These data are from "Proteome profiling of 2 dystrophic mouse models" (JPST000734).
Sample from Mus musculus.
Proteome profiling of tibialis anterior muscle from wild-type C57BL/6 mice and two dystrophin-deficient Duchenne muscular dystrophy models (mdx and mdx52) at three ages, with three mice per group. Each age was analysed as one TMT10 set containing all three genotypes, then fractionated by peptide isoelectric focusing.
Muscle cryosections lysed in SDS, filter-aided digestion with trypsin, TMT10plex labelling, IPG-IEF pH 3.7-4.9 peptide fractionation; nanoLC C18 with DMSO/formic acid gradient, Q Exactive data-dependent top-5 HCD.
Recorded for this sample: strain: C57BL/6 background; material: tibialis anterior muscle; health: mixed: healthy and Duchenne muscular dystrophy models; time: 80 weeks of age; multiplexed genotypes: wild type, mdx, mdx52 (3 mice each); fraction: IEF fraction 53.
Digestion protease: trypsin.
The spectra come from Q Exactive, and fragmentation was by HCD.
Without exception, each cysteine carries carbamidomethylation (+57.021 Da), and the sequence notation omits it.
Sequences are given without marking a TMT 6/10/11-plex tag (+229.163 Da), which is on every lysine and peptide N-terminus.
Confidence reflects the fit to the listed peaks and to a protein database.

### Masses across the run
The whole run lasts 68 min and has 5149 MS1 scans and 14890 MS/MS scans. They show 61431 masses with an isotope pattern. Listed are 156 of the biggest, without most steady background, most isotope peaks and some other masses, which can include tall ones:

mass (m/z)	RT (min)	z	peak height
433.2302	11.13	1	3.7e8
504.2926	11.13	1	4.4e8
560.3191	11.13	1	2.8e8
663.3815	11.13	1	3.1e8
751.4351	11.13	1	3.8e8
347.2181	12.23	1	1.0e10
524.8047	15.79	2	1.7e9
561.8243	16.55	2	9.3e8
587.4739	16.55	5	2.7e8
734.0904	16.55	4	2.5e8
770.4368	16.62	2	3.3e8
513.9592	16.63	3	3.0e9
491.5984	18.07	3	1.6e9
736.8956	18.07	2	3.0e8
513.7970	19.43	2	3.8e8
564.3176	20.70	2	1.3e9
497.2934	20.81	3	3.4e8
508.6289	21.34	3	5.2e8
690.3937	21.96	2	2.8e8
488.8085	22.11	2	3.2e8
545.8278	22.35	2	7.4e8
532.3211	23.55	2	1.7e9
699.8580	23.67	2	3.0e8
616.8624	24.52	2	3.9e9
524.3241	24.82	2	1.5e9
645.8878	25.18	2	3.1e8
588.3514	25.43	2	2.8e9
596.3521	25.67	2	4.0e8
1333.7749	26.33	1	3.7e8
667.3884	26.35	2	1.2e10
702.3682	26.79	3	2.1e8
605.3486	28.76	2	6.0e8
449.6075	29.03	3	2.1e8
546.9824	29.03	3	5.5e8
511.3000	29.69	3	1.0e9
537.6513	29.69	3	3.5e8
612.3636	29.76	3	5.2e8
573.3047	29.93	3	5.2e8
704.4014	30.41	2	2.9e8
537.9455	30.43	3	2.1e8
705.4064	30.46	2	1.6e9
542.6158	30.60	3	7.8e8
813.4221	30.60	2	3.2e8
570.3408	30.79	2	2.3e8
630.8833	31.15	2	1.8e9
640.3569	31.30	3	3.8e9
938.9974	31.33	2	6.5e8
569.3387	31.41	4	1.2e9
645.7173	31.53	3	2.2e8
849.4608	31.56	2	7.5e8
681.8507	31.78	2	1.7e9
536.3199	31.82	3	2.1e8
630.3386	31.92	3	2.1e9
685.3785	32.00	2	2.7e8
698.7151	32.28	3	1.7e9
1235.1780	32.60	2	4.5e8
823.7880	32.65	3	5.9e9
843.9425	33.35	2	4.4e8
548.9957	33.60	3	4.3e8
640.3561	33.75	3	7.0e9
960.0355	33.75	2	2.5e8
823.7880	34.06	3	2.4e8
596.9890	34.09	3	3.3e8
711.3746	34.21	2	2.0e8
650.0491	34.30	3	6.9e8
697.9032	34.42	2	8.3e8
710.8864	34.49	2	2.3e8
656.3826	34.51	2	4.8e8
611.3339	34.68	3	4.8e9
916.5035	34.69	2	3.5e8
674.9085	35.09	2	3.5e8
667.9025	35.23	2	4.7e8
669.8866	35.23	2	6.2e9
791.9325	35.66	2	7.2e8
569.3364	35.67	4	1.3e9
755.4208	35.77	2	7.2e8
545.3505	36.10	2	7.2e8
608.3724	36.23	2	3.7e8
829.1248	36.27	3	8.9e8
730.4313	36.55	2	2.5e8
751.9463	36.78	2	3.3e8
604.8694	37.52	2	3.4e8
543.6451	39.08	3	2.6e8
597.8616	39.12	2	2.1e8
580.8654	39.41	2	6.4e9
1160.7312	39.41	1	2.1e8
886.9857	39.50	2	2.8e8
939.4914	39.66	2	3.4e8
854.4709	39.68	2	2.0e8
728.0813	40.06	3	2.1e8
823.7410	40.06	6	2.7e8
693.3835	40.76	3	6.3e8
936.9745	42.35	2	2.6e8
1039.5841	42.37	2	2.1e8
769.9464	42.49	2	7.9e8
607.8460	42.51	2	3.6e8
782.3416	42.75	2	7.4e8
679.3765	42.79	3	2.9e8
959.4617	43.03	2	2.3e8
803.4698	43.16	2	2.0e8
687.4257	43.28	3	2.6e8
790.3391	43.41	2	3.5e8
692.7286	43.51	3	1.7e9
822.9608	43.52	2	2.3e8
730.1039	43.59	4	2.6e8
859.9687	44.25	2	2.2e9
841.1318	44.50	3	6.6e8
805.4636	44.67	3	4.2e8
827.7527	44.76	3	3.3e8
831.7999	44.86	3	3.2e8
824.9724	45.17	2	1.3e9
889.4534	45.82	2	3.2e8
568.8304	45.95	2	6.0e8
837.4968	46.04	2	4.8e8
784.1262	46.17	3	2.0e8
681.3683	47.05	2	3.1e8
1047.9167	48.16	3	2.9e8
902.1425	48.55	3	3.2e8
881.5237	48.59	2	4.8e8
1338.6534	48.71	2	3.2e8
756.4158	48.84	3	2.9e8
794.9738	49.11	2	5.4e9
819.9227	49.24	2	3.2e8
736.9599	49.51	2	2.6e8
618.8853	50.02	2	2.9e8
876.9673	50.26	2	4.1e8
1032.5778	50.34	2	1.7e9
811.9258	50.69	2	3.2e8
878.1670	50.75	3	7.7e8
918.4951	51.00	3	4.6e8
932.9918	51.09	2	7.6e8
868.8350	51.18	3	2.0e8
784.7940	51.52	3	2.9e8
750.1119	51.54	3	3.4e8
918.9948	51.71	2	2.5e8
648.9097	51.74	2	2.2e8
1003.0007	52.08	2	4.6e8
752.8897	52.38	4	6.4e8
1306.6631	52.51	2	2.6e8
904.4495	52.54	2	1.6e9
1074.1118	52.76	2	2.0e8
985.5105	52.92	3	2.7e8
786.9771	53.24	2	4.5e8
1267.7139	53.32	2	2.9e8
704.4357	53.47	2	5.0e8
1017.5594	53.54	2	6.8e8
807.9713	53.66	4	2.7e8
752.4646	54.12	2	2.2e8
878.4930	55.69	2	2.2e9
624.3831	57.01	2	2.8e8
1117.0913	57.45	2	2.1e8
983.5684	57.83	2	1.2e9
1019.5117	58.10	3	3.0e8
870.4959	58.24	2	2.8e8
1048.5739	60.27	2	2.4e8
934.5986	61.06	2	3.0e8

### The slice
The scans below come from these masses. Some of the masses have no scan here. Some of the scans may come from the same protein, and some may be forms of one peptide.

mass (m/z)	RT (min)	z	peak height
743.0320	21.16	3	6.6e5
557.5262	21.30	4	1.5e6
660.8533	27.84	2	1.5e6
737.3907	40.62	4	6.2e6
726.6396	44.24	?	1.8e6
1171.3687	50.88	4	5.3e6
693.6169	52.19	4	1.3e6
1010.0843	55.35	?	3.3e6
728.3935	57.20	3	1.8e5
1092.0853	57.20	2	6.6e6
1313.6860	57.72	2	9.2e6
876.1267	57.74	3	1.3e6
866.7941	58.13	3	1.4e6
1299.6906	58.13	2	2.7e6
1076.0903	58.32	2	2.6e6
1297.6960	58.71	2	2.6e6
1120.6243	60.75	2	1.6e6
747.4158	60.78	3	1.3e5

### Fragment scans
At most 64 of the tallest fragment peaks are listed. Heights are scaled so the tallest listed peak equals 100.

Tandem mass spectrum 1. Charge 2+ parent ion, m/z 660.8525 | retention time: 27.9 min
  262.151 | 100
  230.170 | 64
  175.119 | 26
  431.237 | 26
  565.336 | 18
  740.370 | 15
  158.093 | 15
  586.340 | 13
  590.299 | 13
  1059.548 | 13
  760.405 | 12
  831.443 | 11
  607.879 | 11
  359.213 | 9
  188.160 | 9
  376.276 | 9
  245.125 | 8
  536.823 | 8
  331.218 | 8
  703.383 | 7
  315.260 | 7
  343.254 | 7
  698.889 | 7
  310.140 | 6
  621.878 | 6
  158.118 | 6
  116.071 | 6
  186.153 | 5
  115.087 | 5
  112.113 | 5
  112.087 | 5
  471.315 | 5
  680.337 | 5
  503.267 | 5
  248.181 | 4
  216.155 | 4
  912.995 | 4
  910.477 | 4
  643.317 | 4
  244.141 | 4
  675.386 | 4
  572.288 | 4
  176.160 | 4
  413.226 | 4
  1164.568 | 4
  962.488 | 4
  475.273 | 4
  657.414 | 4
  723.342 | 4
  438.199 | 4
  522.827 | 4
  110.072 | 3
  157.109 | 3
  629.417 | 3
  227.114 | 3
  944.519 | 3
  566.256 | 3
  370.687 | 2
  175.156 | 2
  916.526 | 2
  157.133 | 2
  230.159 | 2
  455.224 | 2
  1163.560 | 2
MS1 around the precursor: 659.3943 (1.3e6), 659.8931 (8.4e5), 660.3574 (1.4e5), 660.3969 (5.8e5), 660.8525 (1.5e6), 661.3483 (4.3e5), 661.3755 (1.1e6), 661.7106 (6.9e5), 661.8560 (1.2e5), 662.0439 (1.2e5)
Putative peptide: EGSSIGAIDSR
Estimated confidence: 99%
Peak annotations:
* 262.151 = y2
* 230.170 = tag ion
* 175.119 = y1
* 158.093 = y1-NH3
* 590.299 = b4
* 1059.548 = b9
* 760.405 = b6
* 831.443 = b7
* 359.213 = b1
* 245.125 = y2-NH3
* 331.218 = a1
* 703.383 = b5
* 112.087 = imm. R-NH3
* 503.267 = b3
* 244.141 = y2-H2O
* 675.386 = a5
* 572.288 = b4-H2O
* 962.488 = y10
* 475.273 = a3
* 157.109 = y1-H2O
* 944.519 = b8
* 916.526 = a8

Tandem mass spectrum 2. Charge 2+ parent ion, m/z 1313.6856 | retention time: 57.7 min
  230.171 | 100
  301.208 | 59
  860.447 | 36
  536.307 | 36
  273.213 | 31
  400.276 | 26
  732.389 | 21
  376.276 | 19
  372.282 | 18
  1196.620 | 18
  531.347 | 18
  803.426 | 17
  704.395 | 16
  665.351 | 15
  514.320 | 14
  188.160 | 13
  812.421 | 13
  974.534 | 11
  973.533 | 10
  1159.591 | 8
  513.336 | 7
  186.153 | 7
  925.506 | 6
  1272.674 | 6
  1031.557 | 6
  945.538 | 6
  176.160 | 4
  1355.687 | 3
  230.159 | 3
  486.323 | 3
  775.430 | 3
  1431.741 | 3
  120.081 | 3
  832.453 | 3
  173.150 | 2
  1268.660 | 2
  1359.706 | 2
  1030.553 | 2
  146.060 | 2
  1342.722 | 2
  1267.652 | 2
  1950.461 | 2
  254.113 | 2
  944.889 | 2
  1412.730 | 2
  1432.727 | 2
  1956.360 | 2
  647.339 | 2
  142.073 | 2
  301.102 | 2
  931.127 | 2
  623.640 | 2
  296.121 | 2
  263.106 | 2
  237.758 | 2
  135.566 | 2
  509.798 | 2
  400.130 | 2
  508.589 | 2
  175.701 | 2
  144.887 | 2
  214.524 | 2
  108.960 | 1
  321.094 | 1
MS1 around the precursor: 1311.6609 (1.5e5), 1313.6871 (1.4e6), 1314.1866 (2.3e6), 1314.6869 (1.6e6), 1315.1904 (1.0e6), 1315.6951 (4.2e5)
Putative peptide: AVNW[+31.9898]AGIGELSAPSSLFECK
Estimated confidence: 90%
Peak annotations:
* 230.171 = tag ion
* 301.208 = b1
* 860.447 = b6
* 536.307 = y2
* 273.213 = a1
* 400.276 = b2
* 732.389 = b4
* 376.276 = y1
* 372.282 = a2
* 1196.620 = y8
* 803.426 = b5
* 704.395 = a4
* 665.351 = y3
* 514.320 = b3
* 812.421 = y4
* 974.534 = b7 iso1
* 973.533 = b7
* 1159.591 = b9
* 925.506 = y5
* 1272.674 = b10
* 945.538 = a7
* 486.323 = a3
* 775.430 = a5
* 120.081 = imm. F
* 832.453 = a6
* 1268.660 = y9 iso1
* 1359.706 = b11
* 1030.553 = b8
* 1267.652 = y9
* 1412.730 = b12-H2O
* 647.339 = y3-H2O

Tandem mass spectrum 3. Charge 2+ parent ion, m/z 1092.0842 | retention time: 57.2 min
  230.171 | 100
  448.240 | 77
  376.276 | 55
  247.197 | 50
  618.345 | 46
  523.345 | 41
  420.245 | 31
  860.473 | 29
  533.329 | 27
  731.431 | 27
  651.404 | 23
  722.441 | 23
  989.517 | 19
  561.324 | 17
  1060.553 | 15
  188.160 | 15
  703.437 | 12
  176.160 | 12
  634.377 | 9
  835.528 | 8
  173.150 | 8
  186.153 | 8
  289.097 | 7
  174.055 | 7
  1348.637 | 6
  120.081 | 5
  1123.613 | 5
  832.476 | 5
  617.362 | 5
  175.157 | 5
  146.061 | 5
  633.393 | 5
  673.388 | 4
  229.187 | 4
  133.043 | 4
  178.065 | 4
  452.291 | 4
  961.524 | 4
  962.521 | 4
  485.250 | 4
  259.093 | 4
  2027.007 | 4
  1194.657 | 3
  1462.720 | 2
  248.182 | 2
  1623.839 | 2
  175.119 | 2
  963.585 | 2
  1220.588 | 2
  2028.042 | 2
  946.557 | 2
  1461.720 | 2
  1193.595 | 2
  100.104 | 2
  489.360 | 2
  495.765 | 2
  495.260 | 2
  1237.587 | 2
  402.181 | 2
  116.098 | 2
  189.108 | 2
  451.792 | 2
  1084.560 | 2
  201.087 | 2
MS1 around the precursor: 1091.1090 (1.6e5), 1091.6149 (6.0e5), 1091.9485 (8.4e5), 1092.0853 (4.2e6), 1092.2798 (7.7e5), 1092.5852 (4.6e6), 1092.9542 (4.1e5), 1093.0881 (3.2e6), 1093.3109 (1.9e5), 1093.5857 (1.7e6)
Putative peptide: W[+31.9898]LGLEEACQLAQFK
Estimated confidence: 90%
Peak annotations:
* 230.171 = tag ion
* 448.240 = b1
* 376.276 = y1
* 618.345 = b3
* 523.345 = y2
* 420.245 = a1
* 860.473 = b5
* 533.329 = a2
* 731.431 = b4
* 651.404 = y3
* 722.441 = y4
* 989.517 = b6
* 561.324 = b2
* 1060.553 = b7
* 703.437 = a4
* 634.377 = y3-NH3
* 835.528 = y5
* 289.097 = internal CQ
* 1348.637 = b9
* 120.081 = imm. F
* 1123.613 = y7
* 832.476 = a5
* 633.393 = y3-H2O
* 133.043 = imm. C(cam)
* 961.524 = a6
* 962.521 = a6 iso1
* 259.093 = internal EE
* 1194.657 = y8
* 1462.720 = b10 iso1
* 963.585 = y6
* 1220.588 = b8
* 946.557 = y6-NH3
* 1461.720 = b10
* 402.181 = internal CQL
* 201.087 = internal EA

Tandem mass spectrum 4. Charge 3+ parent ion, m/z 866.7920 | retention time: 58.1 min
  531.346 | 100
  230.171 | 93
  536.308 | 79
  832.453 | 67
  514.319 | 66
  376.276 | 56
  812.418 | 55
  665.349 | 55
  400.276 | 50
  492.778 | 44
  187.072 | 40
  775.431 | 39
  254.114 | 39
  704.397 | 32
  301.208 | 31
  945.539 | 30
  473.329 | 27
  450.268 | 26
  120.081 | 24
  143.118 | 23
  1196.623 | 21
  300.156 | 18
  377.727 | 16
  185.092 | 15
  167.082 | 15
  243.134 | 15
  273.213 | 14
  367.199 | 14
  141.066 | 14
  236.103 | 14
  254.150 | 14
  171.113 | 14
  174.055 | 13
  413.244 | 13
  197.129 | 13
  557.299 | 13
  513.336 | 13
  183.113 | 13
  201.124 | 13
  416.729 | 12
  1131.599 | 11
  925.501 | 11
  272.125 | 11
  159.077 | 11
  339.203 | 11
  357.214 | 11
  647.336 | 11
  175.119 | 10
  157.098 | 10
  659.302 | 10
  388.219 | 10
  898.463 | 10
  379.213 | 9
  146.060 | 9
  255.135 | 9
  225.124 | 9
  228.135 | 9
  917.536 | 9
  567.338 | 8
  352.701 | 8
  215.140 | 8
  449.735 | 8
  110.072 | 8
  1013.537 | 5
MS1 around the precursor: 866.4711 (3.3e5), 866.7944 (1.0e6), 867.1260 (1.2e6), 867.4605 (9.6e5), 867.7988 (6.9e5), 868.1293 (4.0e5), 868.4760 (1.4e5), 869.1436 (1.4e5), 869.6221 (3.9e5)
Compared with scan 2, this peptide measures about 28.00 Da lighter. Shared peaks include scan 2's b2, b3, y1, y2, y3, y4, y5 and y8. Shifted by that mass: that scan's b4 to 704.397, b5 to 775.431, b6 to 832.453, b7 to 945.539, b9 to 1131.599.
Putative peptide: AVNW[+3.9949]AGIGELSAPSSLFECK
Estimated confidence: 90%
Peak annotations:
* 230.171 = tag ion
* 536.308 = y2
* 832.453 = b6
* 514.319 = b3
* 376.276 = y1
* 812.418 = y4
* 665.349 = y3
* 400.276 = b2
* 187.072 = internal GE
* 775.431 = b5
* 254.114 = internal PSS-H2O
* 704.397 = b4
* 301.208 = b1
* 945.539 = b7
* 120.081 = imm. F
* 143.118 = internal GI-CO
* 1196.623 = y8
* 300.156 = internal IGE
* 185.092 = internal PS
* 167.082 = internal PS-H2O
* 243.134 = internal EL
* 273.213 = a1
* 141.066 = internal SA-H2O
* 171.113 = internal GI
* 183.113 = internal LS-H2O
* 201.124 = internal LS
* 1131.599 = b9
* 925.501 = y5
* 272.125 = internal PSS
* 159.077 = internal SA
* 647.336 = y3-H2O
* 157.098 = internal PS-CO
* 225.124 = internal EL-H2O
* 228.135 = internal GIG
* 917.536 = a7
* 215.140 = internal EL-CO

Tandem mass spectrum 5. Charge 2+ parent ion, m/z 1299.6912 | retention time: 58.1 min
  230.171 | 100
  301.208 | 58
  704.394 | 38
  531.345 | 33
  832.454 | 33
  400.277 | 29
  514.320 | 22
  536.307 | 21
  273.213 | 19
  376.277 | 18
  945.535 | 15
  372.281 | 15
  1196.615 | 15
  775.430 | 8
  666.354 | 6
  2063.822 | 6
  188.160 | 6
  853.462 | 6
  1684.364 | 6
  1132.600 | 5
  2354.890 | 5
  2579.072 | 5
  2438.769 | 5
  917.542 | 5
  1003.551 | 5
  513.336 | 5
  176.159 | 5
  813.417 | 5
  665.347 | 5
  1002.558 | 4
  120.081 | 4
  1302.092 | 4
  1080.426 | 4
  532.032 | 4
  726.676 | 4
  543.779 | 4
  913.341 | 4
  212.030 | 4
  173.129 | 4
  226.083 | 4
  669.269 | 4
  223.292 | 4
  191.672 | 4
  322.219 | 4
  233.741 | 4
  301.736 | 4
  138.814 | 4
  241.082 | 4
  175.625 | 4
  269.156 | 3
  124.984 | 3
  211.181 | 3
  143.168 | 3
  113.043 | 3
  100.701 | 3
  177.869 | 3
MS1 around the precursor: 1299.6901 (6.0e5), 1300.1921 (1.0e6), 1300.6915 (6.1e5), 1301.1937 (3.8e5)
Same neutral mass as scan 4, in a different charge state and at about the same time. Recurring here: that scan's b4, b5, b6, b7, y1, y2, y3 and y8.
Putative peptide: AVNW[+3.9949]AGIGELSAPSSLFECK
Estimated confidence: 90%
Peak annotations:
* 230.171 = tag ion
* 301.208 = b1
* 704.394 = b4
* 832.454 = b6
* 400.277 = b2
* 514.320 = b3
* 536.307 = y2
* 273.213 = a1
* 376.277 = y1
* 945.535 = b7
* 372.281 = a2
* 1196.615 = y8
* 775.430 = b5
* 917.542 = a7
* 665.347 = y3
* 1002.558 = b8
* 120.081 = imm. F

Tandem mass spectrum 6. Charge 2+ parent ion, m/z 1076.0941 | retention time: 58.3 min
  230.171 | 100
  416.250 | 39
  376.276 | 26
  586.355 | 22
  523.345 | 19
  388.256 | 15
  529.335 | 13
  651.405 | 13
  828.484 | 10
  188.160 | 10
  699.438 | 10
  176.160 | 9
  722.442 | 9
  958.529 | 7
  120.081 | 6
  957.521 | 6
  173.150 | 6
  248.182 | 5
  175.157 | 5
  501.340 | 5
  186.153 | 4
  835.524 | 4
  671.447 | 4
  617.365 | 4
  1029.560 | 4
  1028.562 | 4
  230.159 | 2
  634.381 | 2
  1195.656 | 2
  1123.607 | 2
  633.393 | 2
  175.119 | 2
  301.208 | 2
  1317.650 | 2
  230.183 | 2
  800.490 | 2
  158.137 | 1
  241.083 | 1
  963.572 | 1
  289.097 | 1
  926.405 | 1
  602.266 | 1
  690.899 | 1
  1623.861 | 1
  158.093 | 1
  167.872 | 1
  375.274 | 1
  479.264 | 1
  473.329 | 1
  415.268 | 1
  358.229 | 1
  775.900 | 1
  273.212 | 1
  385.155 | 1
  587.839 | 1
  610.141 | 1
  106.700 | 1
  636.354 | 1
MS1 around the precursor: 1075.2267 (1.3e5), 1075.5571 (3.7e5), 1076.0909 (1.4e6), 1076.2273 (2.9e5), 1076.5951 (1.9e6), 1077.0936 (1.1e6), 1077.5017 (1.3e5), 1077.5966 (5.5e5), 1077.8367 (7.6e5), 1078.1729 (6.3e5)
Relative to scan 3, this peptide measures about 31.98 Da lighter. Shared peaks include scan 3's y1, y2, y3, y4, y5 and y7. Shifted by that mass: scan 3's b1 to 416.250, b2 to 529.335, b3 to 586.355, b4 to 699.438, b5 to 828.484.
Putative peptide: WLGLEEACQLAQFK
Estimated confidence: 99%
Peak annotations:
* 230.171 = tag ion
* 416.250 = b1
* 376.276 = y1
* 586.355 = b3
* 523.345 = y2
* 388.256 = a1
* 529.335 = b2
* 651.405 = y3
* 828.484 = b5
* 699.438 = b4
* 722.442 = y4
* 958.529 = b6 iso1
* 120.081 = imm. F
* 957.521 = b6
* 501.340 = a2
* 835.524 = y5
* 671.447 = a4
* 1029.560 = b7 iso1
* 1028.562 = b7
* 634.381 = y3-NH3
* 1123.607 = y7
* 633.393 = y3-H2O
* 800.490 = a5
* 289.097 = internal CQ

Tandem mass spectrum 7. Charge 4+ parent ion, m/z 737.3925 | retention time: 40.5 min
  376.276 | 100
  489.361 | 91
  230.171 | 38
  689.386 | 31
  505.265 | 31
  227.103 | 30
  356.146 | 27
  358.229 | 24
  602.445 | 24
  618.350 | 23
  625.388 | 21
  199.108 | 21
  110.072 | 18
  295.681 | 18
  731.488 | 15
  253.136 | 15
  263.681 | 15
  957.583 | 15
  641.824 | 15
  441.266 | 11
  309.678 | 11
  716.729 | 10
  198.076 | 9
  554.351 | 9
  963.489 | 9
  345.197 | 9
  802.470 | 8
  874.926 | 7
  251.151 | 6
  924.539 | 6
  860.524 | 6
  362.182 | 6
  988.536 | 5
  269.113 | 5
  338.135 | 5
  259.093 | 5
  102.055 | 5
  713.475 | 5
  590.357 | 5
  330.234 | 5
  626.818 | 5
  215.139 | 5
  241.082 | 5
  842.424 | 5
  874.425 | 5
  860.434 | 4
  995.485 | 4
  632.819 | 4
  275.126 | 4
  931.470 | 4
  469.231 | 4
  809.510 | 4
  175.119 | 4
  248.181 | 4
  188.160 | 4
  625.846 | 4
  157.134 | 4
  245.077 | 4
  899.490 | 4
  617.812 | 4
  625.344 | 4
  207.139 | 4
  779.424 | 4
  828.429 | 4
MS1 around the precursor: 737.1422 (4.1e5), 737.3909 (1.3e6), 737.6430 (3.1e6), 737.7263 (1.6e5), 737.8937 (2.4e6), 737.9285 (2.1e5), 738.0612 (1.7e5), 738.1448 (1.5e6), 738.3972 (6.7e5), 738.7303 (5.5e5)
Putative peptide: QM[+15.9949]IAIADENQNHHLEPEEILK
Estimated confidence: 99%
Peak annotations:
* 376.276 = y1
* 489.361 = y2
* 230.171 = tag ion
* 689.386 = b4
* 505.265 = b2
* 227.103 = internal EP
* 356.146 = internal EPE
* 358.229 = b1
* 602.445 = y3
* 618.350 = b3
* 625.388 = b4-CH4SO
* 199.108 = internal EP-CO
* 110.072 = imm. H
* 731.488 = y4
* 957.583 = y6
* 441.266 = b2-CH4SO
* 554.351 = b3-CH4SO
* 802.470 = b5
* 874.926 = b13++ iso1
* 251.151 = internal HL
* 924.539 = b7-CH4SO
* 860.524 = y5
* 988.536 = b7
* 338.135 = internal EPE-H2O
* 259.093 = internal EE
* 102.055 = imm. E
* 713.475 = y4-H2O
* 590.357 = a3
* 330.234 = a1
* 241.082 = internal EE-H2O
* 874.425 = b13++
* 995.485 = b15++
* 275.126 = internal HH
* 469.231 = internal LEPE
* 809.510 = b6-CH4SO
* 245.077 = internal DE

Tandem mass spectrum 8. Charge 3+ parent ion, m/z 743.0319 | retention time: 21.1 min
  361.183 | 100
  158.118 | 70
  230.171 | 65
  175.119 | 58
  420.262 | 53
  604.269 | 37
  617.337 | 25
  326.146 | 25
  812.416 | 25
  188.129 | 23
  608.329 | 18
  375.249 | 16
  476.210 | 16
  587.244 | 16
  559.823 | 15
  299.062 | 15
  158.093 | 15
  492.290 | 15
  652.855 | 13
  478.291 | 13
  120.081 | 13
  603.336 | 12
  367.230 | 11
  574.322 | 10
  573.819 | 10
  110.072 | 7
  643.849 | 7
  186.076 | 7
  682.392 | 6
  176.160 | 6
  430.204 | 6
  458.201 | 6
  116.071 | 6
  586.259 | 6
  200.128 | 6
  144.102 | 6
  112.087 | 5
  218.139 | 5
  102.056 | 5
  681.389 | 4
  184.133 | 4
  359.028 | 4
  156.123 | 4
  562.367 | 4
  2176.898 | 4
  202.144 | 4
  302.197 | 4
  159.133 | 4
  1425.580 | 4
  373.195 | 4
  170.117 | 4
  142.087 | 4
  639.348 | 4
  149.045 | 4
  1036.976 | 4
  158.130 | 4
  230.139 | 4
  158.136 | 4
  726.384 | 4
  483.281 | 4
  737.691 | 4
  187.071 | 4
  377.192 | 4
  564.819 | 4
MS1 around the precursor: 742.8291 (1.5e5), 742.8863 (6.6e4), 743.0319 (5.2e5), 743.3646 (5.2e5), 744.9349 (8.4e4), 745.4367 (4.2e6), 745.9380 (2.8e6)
Putative peptide: HKDGSYSAFGDQN[+0.9840]GER
Estimated confidence: 90%
Peak annotations:
* 361.183 = y3
* 230.171 = tag ion
* 175.119 = y1
* 420.262 = b3++
* 604.269 = y5
* 617.337 = b7++
* 812.416 = b11++
* 608.329 = b7-H2O++
* 476.210 = y4
* 587.244 = y5-NH3
* 158.093 = y1-NH3
* 492.290 = b5++
* 652.855 = b8++
* 120.081 = imm. F
* 367.230 = b1
* 574.322 = b6++ iso1
* 573.819 = b6++
* 110.072 = imm. H
* 643.849 = b8-H2O++
* 458.201 = y4-H2O
* 586.259 = y5-H2O
* 112.087 = imm. R-NH3
* 102.056 = imm. E
* 726.384 = b9++
* 483.281 = b5-H2O++
* 187.071 = internal GE
* 564.819 = b6-H2O++

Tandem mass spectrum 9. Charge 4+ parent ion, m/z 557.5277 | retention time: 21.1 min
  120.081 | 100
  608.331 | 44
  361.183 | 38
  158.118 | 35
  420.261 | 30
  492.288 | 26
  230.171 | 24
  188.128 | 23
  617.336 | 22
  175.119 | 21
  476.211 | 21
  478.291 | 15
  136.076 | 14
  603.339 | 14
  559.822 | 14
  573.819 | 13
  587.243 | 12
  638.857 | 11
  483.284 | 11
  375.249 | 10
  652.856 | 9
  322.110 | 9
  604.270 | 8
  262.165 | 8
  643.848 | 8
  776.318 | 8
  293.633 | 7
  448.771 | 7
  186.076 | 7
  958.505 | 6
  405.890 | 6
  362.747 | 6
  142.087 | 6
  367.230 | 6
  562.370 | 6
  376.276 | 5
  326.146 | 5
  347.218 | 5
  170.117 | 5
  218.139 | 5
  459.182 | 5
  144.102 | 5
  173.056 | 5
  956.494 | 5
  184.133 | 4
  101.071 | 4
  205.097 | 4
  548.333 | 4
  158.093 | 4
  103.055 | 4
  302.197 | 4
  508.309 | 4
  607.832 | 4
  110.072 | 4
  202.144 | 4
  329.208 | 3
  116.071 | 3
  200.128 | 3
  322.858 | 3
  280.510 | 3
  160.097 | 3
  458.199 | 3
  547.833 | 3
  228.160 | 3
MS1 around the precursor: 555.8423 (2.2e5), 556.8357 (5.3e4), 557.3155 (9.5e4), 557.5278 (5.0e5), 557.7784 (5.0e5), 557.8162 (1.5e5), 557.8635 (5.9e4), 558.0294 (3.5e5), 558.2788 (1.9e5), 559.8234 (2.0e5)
The same neutral mass as scan 8, at another charge and at about the same time. The peaks in common include scan 8's b5++, b6++, b7++, b8++, y1, y3, y4 and y5.
Putative peptide: HKDGSYSAFGDQN[+0.9840]GER
Estimated confidence: 99%
Peak annotations:
* 120.081 = imm. F
* 608.331 = b7-H2O++
* 361.183 = y3
* 420.261 = b3++
* 492.288 = b5++
* 230.171 = tag ion
* 617.336 = b7++
* 175.119 = y1
* 476.211 = y4
* 136.076 = imm. Y
* 573.819 = b6++
* 587.243 = y5-NH3
* 483.284 = b5-H2O++
* 652.856 = b8++
* 604.270 = y5
* 643.848 = b8-H2O++
* 776.318 = y7
* 293.633 = y5-H2O++
* 448.771 = b4++
* 362.747 = b2++
* 367.230 = b1
* 459.182 = y4-NH3
* 173.056 = internal DG
* 101.071 = imm. Q
* 205.097 = internal FG
* 158.093 = y1-NH3
* 110.072 = imm. H
* 280.510 = b3+++
* 458.199 = y4-H2O

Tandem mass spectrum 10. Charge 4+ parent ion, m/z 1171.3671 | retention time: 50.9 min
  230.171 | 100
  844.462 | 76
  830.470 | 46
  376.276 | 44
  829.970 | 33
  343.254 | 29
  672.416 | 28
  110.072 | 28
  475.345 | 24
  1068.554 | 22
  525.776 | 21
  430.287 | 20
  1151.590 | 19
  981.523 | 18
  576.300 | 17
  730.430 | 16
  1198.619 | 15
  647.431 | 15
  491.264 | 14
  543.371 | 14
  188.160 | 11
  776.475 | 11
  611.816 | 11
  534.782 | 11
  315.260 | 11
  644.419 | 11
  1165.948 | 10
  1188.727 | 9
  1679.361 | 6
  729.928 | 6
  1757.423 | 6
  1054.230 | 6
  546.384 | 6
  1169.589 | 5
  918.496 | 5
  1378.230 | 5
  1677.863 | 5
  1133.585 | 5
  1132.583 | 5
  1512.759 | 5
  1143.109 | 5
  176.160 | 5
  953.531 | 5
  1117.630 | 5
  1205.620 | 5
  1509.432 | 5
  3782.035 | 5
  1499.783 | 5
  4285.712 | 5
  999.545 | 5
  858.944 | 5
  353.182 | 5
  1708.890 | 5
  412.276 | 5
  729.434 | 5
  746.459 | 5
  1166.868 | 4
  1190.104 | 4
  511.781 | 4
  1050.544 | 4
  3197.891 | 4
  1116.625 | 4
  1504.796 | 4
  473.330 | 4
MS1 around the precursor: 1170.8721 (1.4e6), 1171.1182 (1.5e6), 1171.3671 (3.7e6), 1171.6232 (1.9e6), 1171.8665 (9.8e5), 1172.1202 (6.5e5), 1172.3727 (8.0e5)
Putative peptide: LSLEGDHSTPPSAYGSVKPYTNFDAERDALNIETAVK isolated at M+2
Estimated confidence: 95%
Peak annotations:
* 230.171 = tag ion
* 844.462 = b6
* 830.470 = y13++ iso1
* 376.276 = y1
* 829.970 = y13++
* 343.254 = b1
* 672.416 = b4
* 110.072 = imm. H
* 475.345 = y2
* 1068.554 = b8
* 525.776 = b8-H2O++
* 430.287 = b2
* 1151.590 = b9-H2O
* 981.523 = b7
* 576.300 = b9-H2O++
* 730.430 = y11++ iso1
* 1198.619 = y19++
* 647.431 = y4
* 491.264 = b7++
* 543.371 = b3
* 776.475 = y5
* 534.782 = b8++
* 315.260 = a1
* 644.419 = a4
* 729.928 = y11++
* 546.384 = y3
* 1169.589 = b9
* 918.496 = y20+++
* 1143.109 = b18++
* 953.531 = a7
* 999.545 = y23+++
* 353.182 = internal PPSA
* 412.276 = b2-H2O
* 729.434 = b5
* 1190.104 = y19-NH3++
* 1050.544 = b8-H2O

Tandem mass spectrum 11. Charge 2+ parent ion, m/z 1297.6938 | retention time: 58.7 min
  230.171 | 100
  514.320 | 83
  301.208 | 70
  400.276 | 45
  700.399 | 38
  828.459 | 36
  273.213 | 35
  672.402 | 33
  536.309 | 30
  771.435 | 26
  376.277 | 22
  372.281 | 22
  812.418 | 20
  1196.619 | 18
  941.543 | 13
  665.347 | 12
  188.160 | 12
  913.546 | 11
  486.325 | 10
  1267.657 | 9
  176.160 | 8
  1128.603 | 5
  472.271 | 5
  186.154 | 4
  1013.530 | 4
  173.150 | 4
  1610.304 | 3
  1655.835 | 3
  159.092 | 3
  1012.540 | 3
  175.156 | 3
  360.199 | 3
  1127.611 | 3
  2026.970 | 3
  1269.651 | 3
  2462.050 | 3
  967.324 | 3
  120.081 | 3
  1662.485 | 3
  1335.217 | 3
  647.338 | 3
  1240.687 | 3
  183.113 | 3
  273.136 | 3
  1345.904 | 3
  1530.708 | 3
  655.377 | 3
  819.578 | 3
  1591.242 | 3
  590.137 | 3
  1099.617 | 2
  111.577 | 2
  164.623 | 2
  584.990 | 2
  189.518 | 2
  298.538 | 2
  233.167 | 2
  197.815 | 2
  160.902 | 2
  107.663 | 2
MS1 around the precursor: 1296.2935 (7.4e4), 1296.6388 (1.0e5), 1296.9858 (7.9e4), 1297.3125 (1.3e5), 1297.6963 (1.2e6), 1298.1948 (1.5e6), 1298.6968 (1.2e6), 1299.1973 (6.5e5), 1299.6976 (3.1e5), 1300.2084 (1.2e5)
Relative to scan 4, the neutral mass is about 3.98 Da lighter. Recurring here: scan 4's b1, b2, b3, y1, y2, y3, y4 and y8. Moved by the same mass: that scan's b4 to 700.399, b5 to 771.435, b6 to 828.459, b7 to 941.543, b9 to 1127.611.
Putative peptide: AVNWAGIGELSAPSSLFECK
Estimated confidence: 99%
Peak annotations:
* 230.171 = tag ion
* 514.320 = b3
* 301.208 = b1
* 400.276 = b2
* 700.399 = b4
* 828.459 = b6
* 273.213 = a1
* 672.402 = a4
* 536.309 = y2
* 771.435 = b5
* 376.277 = y1
* 372.281 = a2
* 812.418 = y4
* 1196.619 = y8
* 941.543 = b7
* 665.347 = y3
* 913.546 = a7
* 486.325 = a3
* 1267.657 = y9
* 159.092 = imm. W
* 1012.540 = y6
* 1127.611 = b9
* 120.081 = imm. F
* 647.338 = y3-H2O
* 1240.687 = b10
* 1099.617 = a9

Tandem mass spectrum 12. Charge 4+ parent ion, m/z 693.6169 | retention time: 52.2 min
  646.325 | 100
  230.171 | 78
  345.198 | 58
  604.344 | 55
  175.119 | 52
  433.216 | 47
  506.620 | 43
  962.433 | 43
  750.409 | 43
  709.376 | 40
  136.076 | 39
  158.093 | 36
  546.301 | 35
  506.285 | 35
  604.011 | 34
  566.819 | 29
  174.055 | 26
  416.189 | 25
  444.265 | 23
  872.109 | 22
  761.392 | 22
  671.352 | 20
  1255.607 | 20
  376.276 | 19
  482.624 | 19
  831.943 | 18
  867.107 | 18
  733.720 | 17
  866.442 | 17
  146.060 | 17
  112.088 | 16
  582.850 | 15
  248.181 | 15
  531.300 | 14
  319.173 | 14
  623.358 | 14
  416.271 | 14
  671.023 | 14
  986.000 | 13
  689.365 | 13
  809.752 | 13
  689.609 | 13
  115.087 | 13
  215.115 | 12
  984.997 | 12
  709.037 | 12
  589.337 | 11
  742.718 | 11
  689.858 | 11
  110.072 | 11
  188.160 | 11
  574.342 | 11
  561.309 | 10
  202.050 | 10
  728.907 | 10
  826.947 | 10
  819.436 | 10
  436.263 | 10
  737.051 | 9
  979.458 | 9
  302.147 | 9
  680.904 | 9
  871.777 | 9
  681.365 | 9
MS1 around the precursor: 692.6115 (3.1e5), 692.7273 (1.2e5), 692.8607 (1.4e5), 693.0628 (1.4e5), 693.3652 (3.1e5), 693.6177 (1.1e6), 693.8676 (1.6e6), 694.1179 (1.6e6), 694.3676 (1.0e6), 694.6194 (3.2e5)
Putative peptide: DVSDEKLRDYIW[+31.9898]NTLNSGR
Estimated confidence: 90%
Peak annotations:
* 646.325 = b4
* 230.171 = tag ion
* 345.198 = b1
* 175.119 = y1
* 433.216 = y4
* 506.620 = b9+++ iso1
* 962.433 = y8-NH3
* 750.409 = b9-NH3++
* 709.376 = y15+++
* 136.076 = imm. Y
* 158.093 = y1-NH3
* 546.301 = y5
* 506.285 = b9+++
* 566.819 = b6++
* 416.189 = y4-NH3
* 444.265 = b2
* 761.392 = y7
* 671.352 = b12+++ iso1
* 1255.607 = y10
* 831.943 = b10-NH3++
* 866.442 = b18+++
* 112.088 = imm. R-NH3
* 531.300 = b3
* 319.173 = y3
* 623.358 = b7++
* 416.271 = a2
* 671.023 = b12+++
* 689.365 = precursor-NH3++++
* 809.752 = y18+++
* 215.115 = y2-NH3
* 709.037 = b13+++
* 742.718 = b14+++
* 979.458 = y8
* 302.147 = y3-NH3

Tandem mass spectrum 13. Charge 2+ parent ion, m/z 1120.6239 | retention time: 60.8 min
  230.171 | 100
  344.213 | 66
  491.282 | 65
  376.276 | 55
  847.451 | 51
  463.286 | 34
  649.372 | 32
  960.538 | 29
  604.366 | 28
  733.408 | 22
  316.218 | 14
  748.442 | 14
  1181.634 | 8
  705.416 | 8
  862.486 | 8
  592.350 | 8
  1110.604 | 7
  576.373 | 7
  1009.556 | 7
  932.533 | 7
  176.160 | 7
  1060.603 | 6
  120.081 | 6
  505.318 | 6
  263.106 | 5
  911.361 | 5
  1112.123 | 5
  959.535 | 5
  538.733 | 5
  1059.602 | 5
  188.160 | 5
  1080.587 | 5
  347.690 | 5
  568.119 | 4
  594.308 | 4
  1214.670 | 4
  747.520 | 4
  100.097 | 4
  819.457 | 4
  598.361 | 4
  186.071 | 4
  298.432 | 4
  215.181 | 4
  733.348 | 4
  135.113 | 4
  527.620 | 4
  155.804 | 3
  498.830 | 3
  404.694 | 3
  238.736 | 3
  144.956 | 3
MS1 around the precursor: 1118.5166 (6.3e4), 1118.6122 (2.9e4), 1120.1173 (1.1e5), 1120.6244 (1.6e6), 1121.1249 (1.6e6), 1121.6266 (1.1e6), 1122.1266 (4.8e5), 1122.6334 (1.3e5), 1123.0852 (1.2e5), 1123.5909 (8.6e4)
Putative peptide: NFLENLVTAFNVGSEK
Estimated confidence: 99%
Peak annotations:
* 230.171 = tag ion
* 344.213 = b1
* 491.282 = b2
* 376.276 = y1
* 847.451 = b5
* 463.286 = a2
* 649.372 = y4
* 960.538 = b6
* 604.366 = b3
* 733.408 = b4
* 316.218 = a1
* 748.442 = y5
* 1181.634 = y9
* 705.416 = a4
* 862.486 = y6
* 592.350 = y3
* 576.373 = a3
* 1009.556 = y7
* 120.081 = imm. F
* 505.318 = y2
* 1059.602 = b7
* 1080.587 = y8
* 1214.670 = b9-NH3
* 819.457 = a5

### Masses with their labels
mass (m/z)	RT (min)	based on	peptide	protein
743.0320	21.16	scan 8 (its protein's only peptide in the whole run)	HKDGSYSAFGDQN[+0.9840]GER	Mug1 (or a close relative) (rests on one peptide)
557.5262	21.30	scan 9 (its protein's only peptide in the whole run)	HKDGSYSAFGDQN[+0.9840]GER	Mug1 (or a close relative) (rests on one peptide)
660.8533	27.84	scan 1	EGSSIGAIDSR	Cs
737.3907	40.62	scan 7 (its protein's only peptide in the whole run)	QM[+15.9949]IAIADENQNHHLEPEEILK	Sdf4 (rests on one peptide)
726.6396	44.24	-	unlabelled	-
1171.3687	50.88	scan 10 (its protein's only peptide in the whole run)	LSLEGDHSTPPSAYGSVKPYTNFDAERDALNIETAVK isolated at M+2	Anxa2 (rests on one peptide)
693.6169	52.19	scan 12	DVSDEKLRDYIW[+31.9898]NTLNSGR	Cs
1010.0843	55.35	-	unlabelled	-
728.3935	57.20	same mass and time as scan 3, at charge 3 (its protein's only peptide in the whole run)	W[+31.9898]LGLEEACQLAQFK	Nudt2 (rests on one peptide)
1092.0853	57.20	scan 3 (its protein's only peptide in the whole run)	W[+31.9898]LGLEEACQLAQFK	Nudt2 (rests on one peptide)
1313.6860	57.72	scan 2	AVNW[+31.9898]AGIGELSAPSSLFECK	Myom3
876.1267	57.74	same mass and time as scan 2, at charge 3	AVNW[+31.9898]AGIGELSAPSSLFECK	Myom3
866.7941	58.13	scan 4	AVNW[+3.9949]AGIGELSAPSSLFECK	Myom3
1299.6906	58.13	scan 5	AVNW[+3.9949]AGIGELSAPSSLFECK	Myom3
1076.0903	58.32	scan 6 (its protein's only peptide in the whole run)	WLGLEEACQLAQFK	Nudt2 (rests on one peptide)
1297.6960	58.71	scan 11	AVNWAGIGELSAPSSLFECK	Myom3
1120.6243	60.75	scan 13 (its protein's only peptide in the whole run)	NFLENLVTAFNVGSEK	Col14a1 (rests on one peptide)
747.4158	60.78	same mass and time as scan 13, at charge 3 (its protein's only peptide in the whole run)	NFLENLVTAFNVGSEK	Col14a1 (rests on one peptide)

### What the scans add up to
- Scans 1 and 12: 2 peptides of Citrate synthase, mitochondrial (Cs, Q9CZU6). These scans cover residues 223-233 and 322-340 of its 464 residues.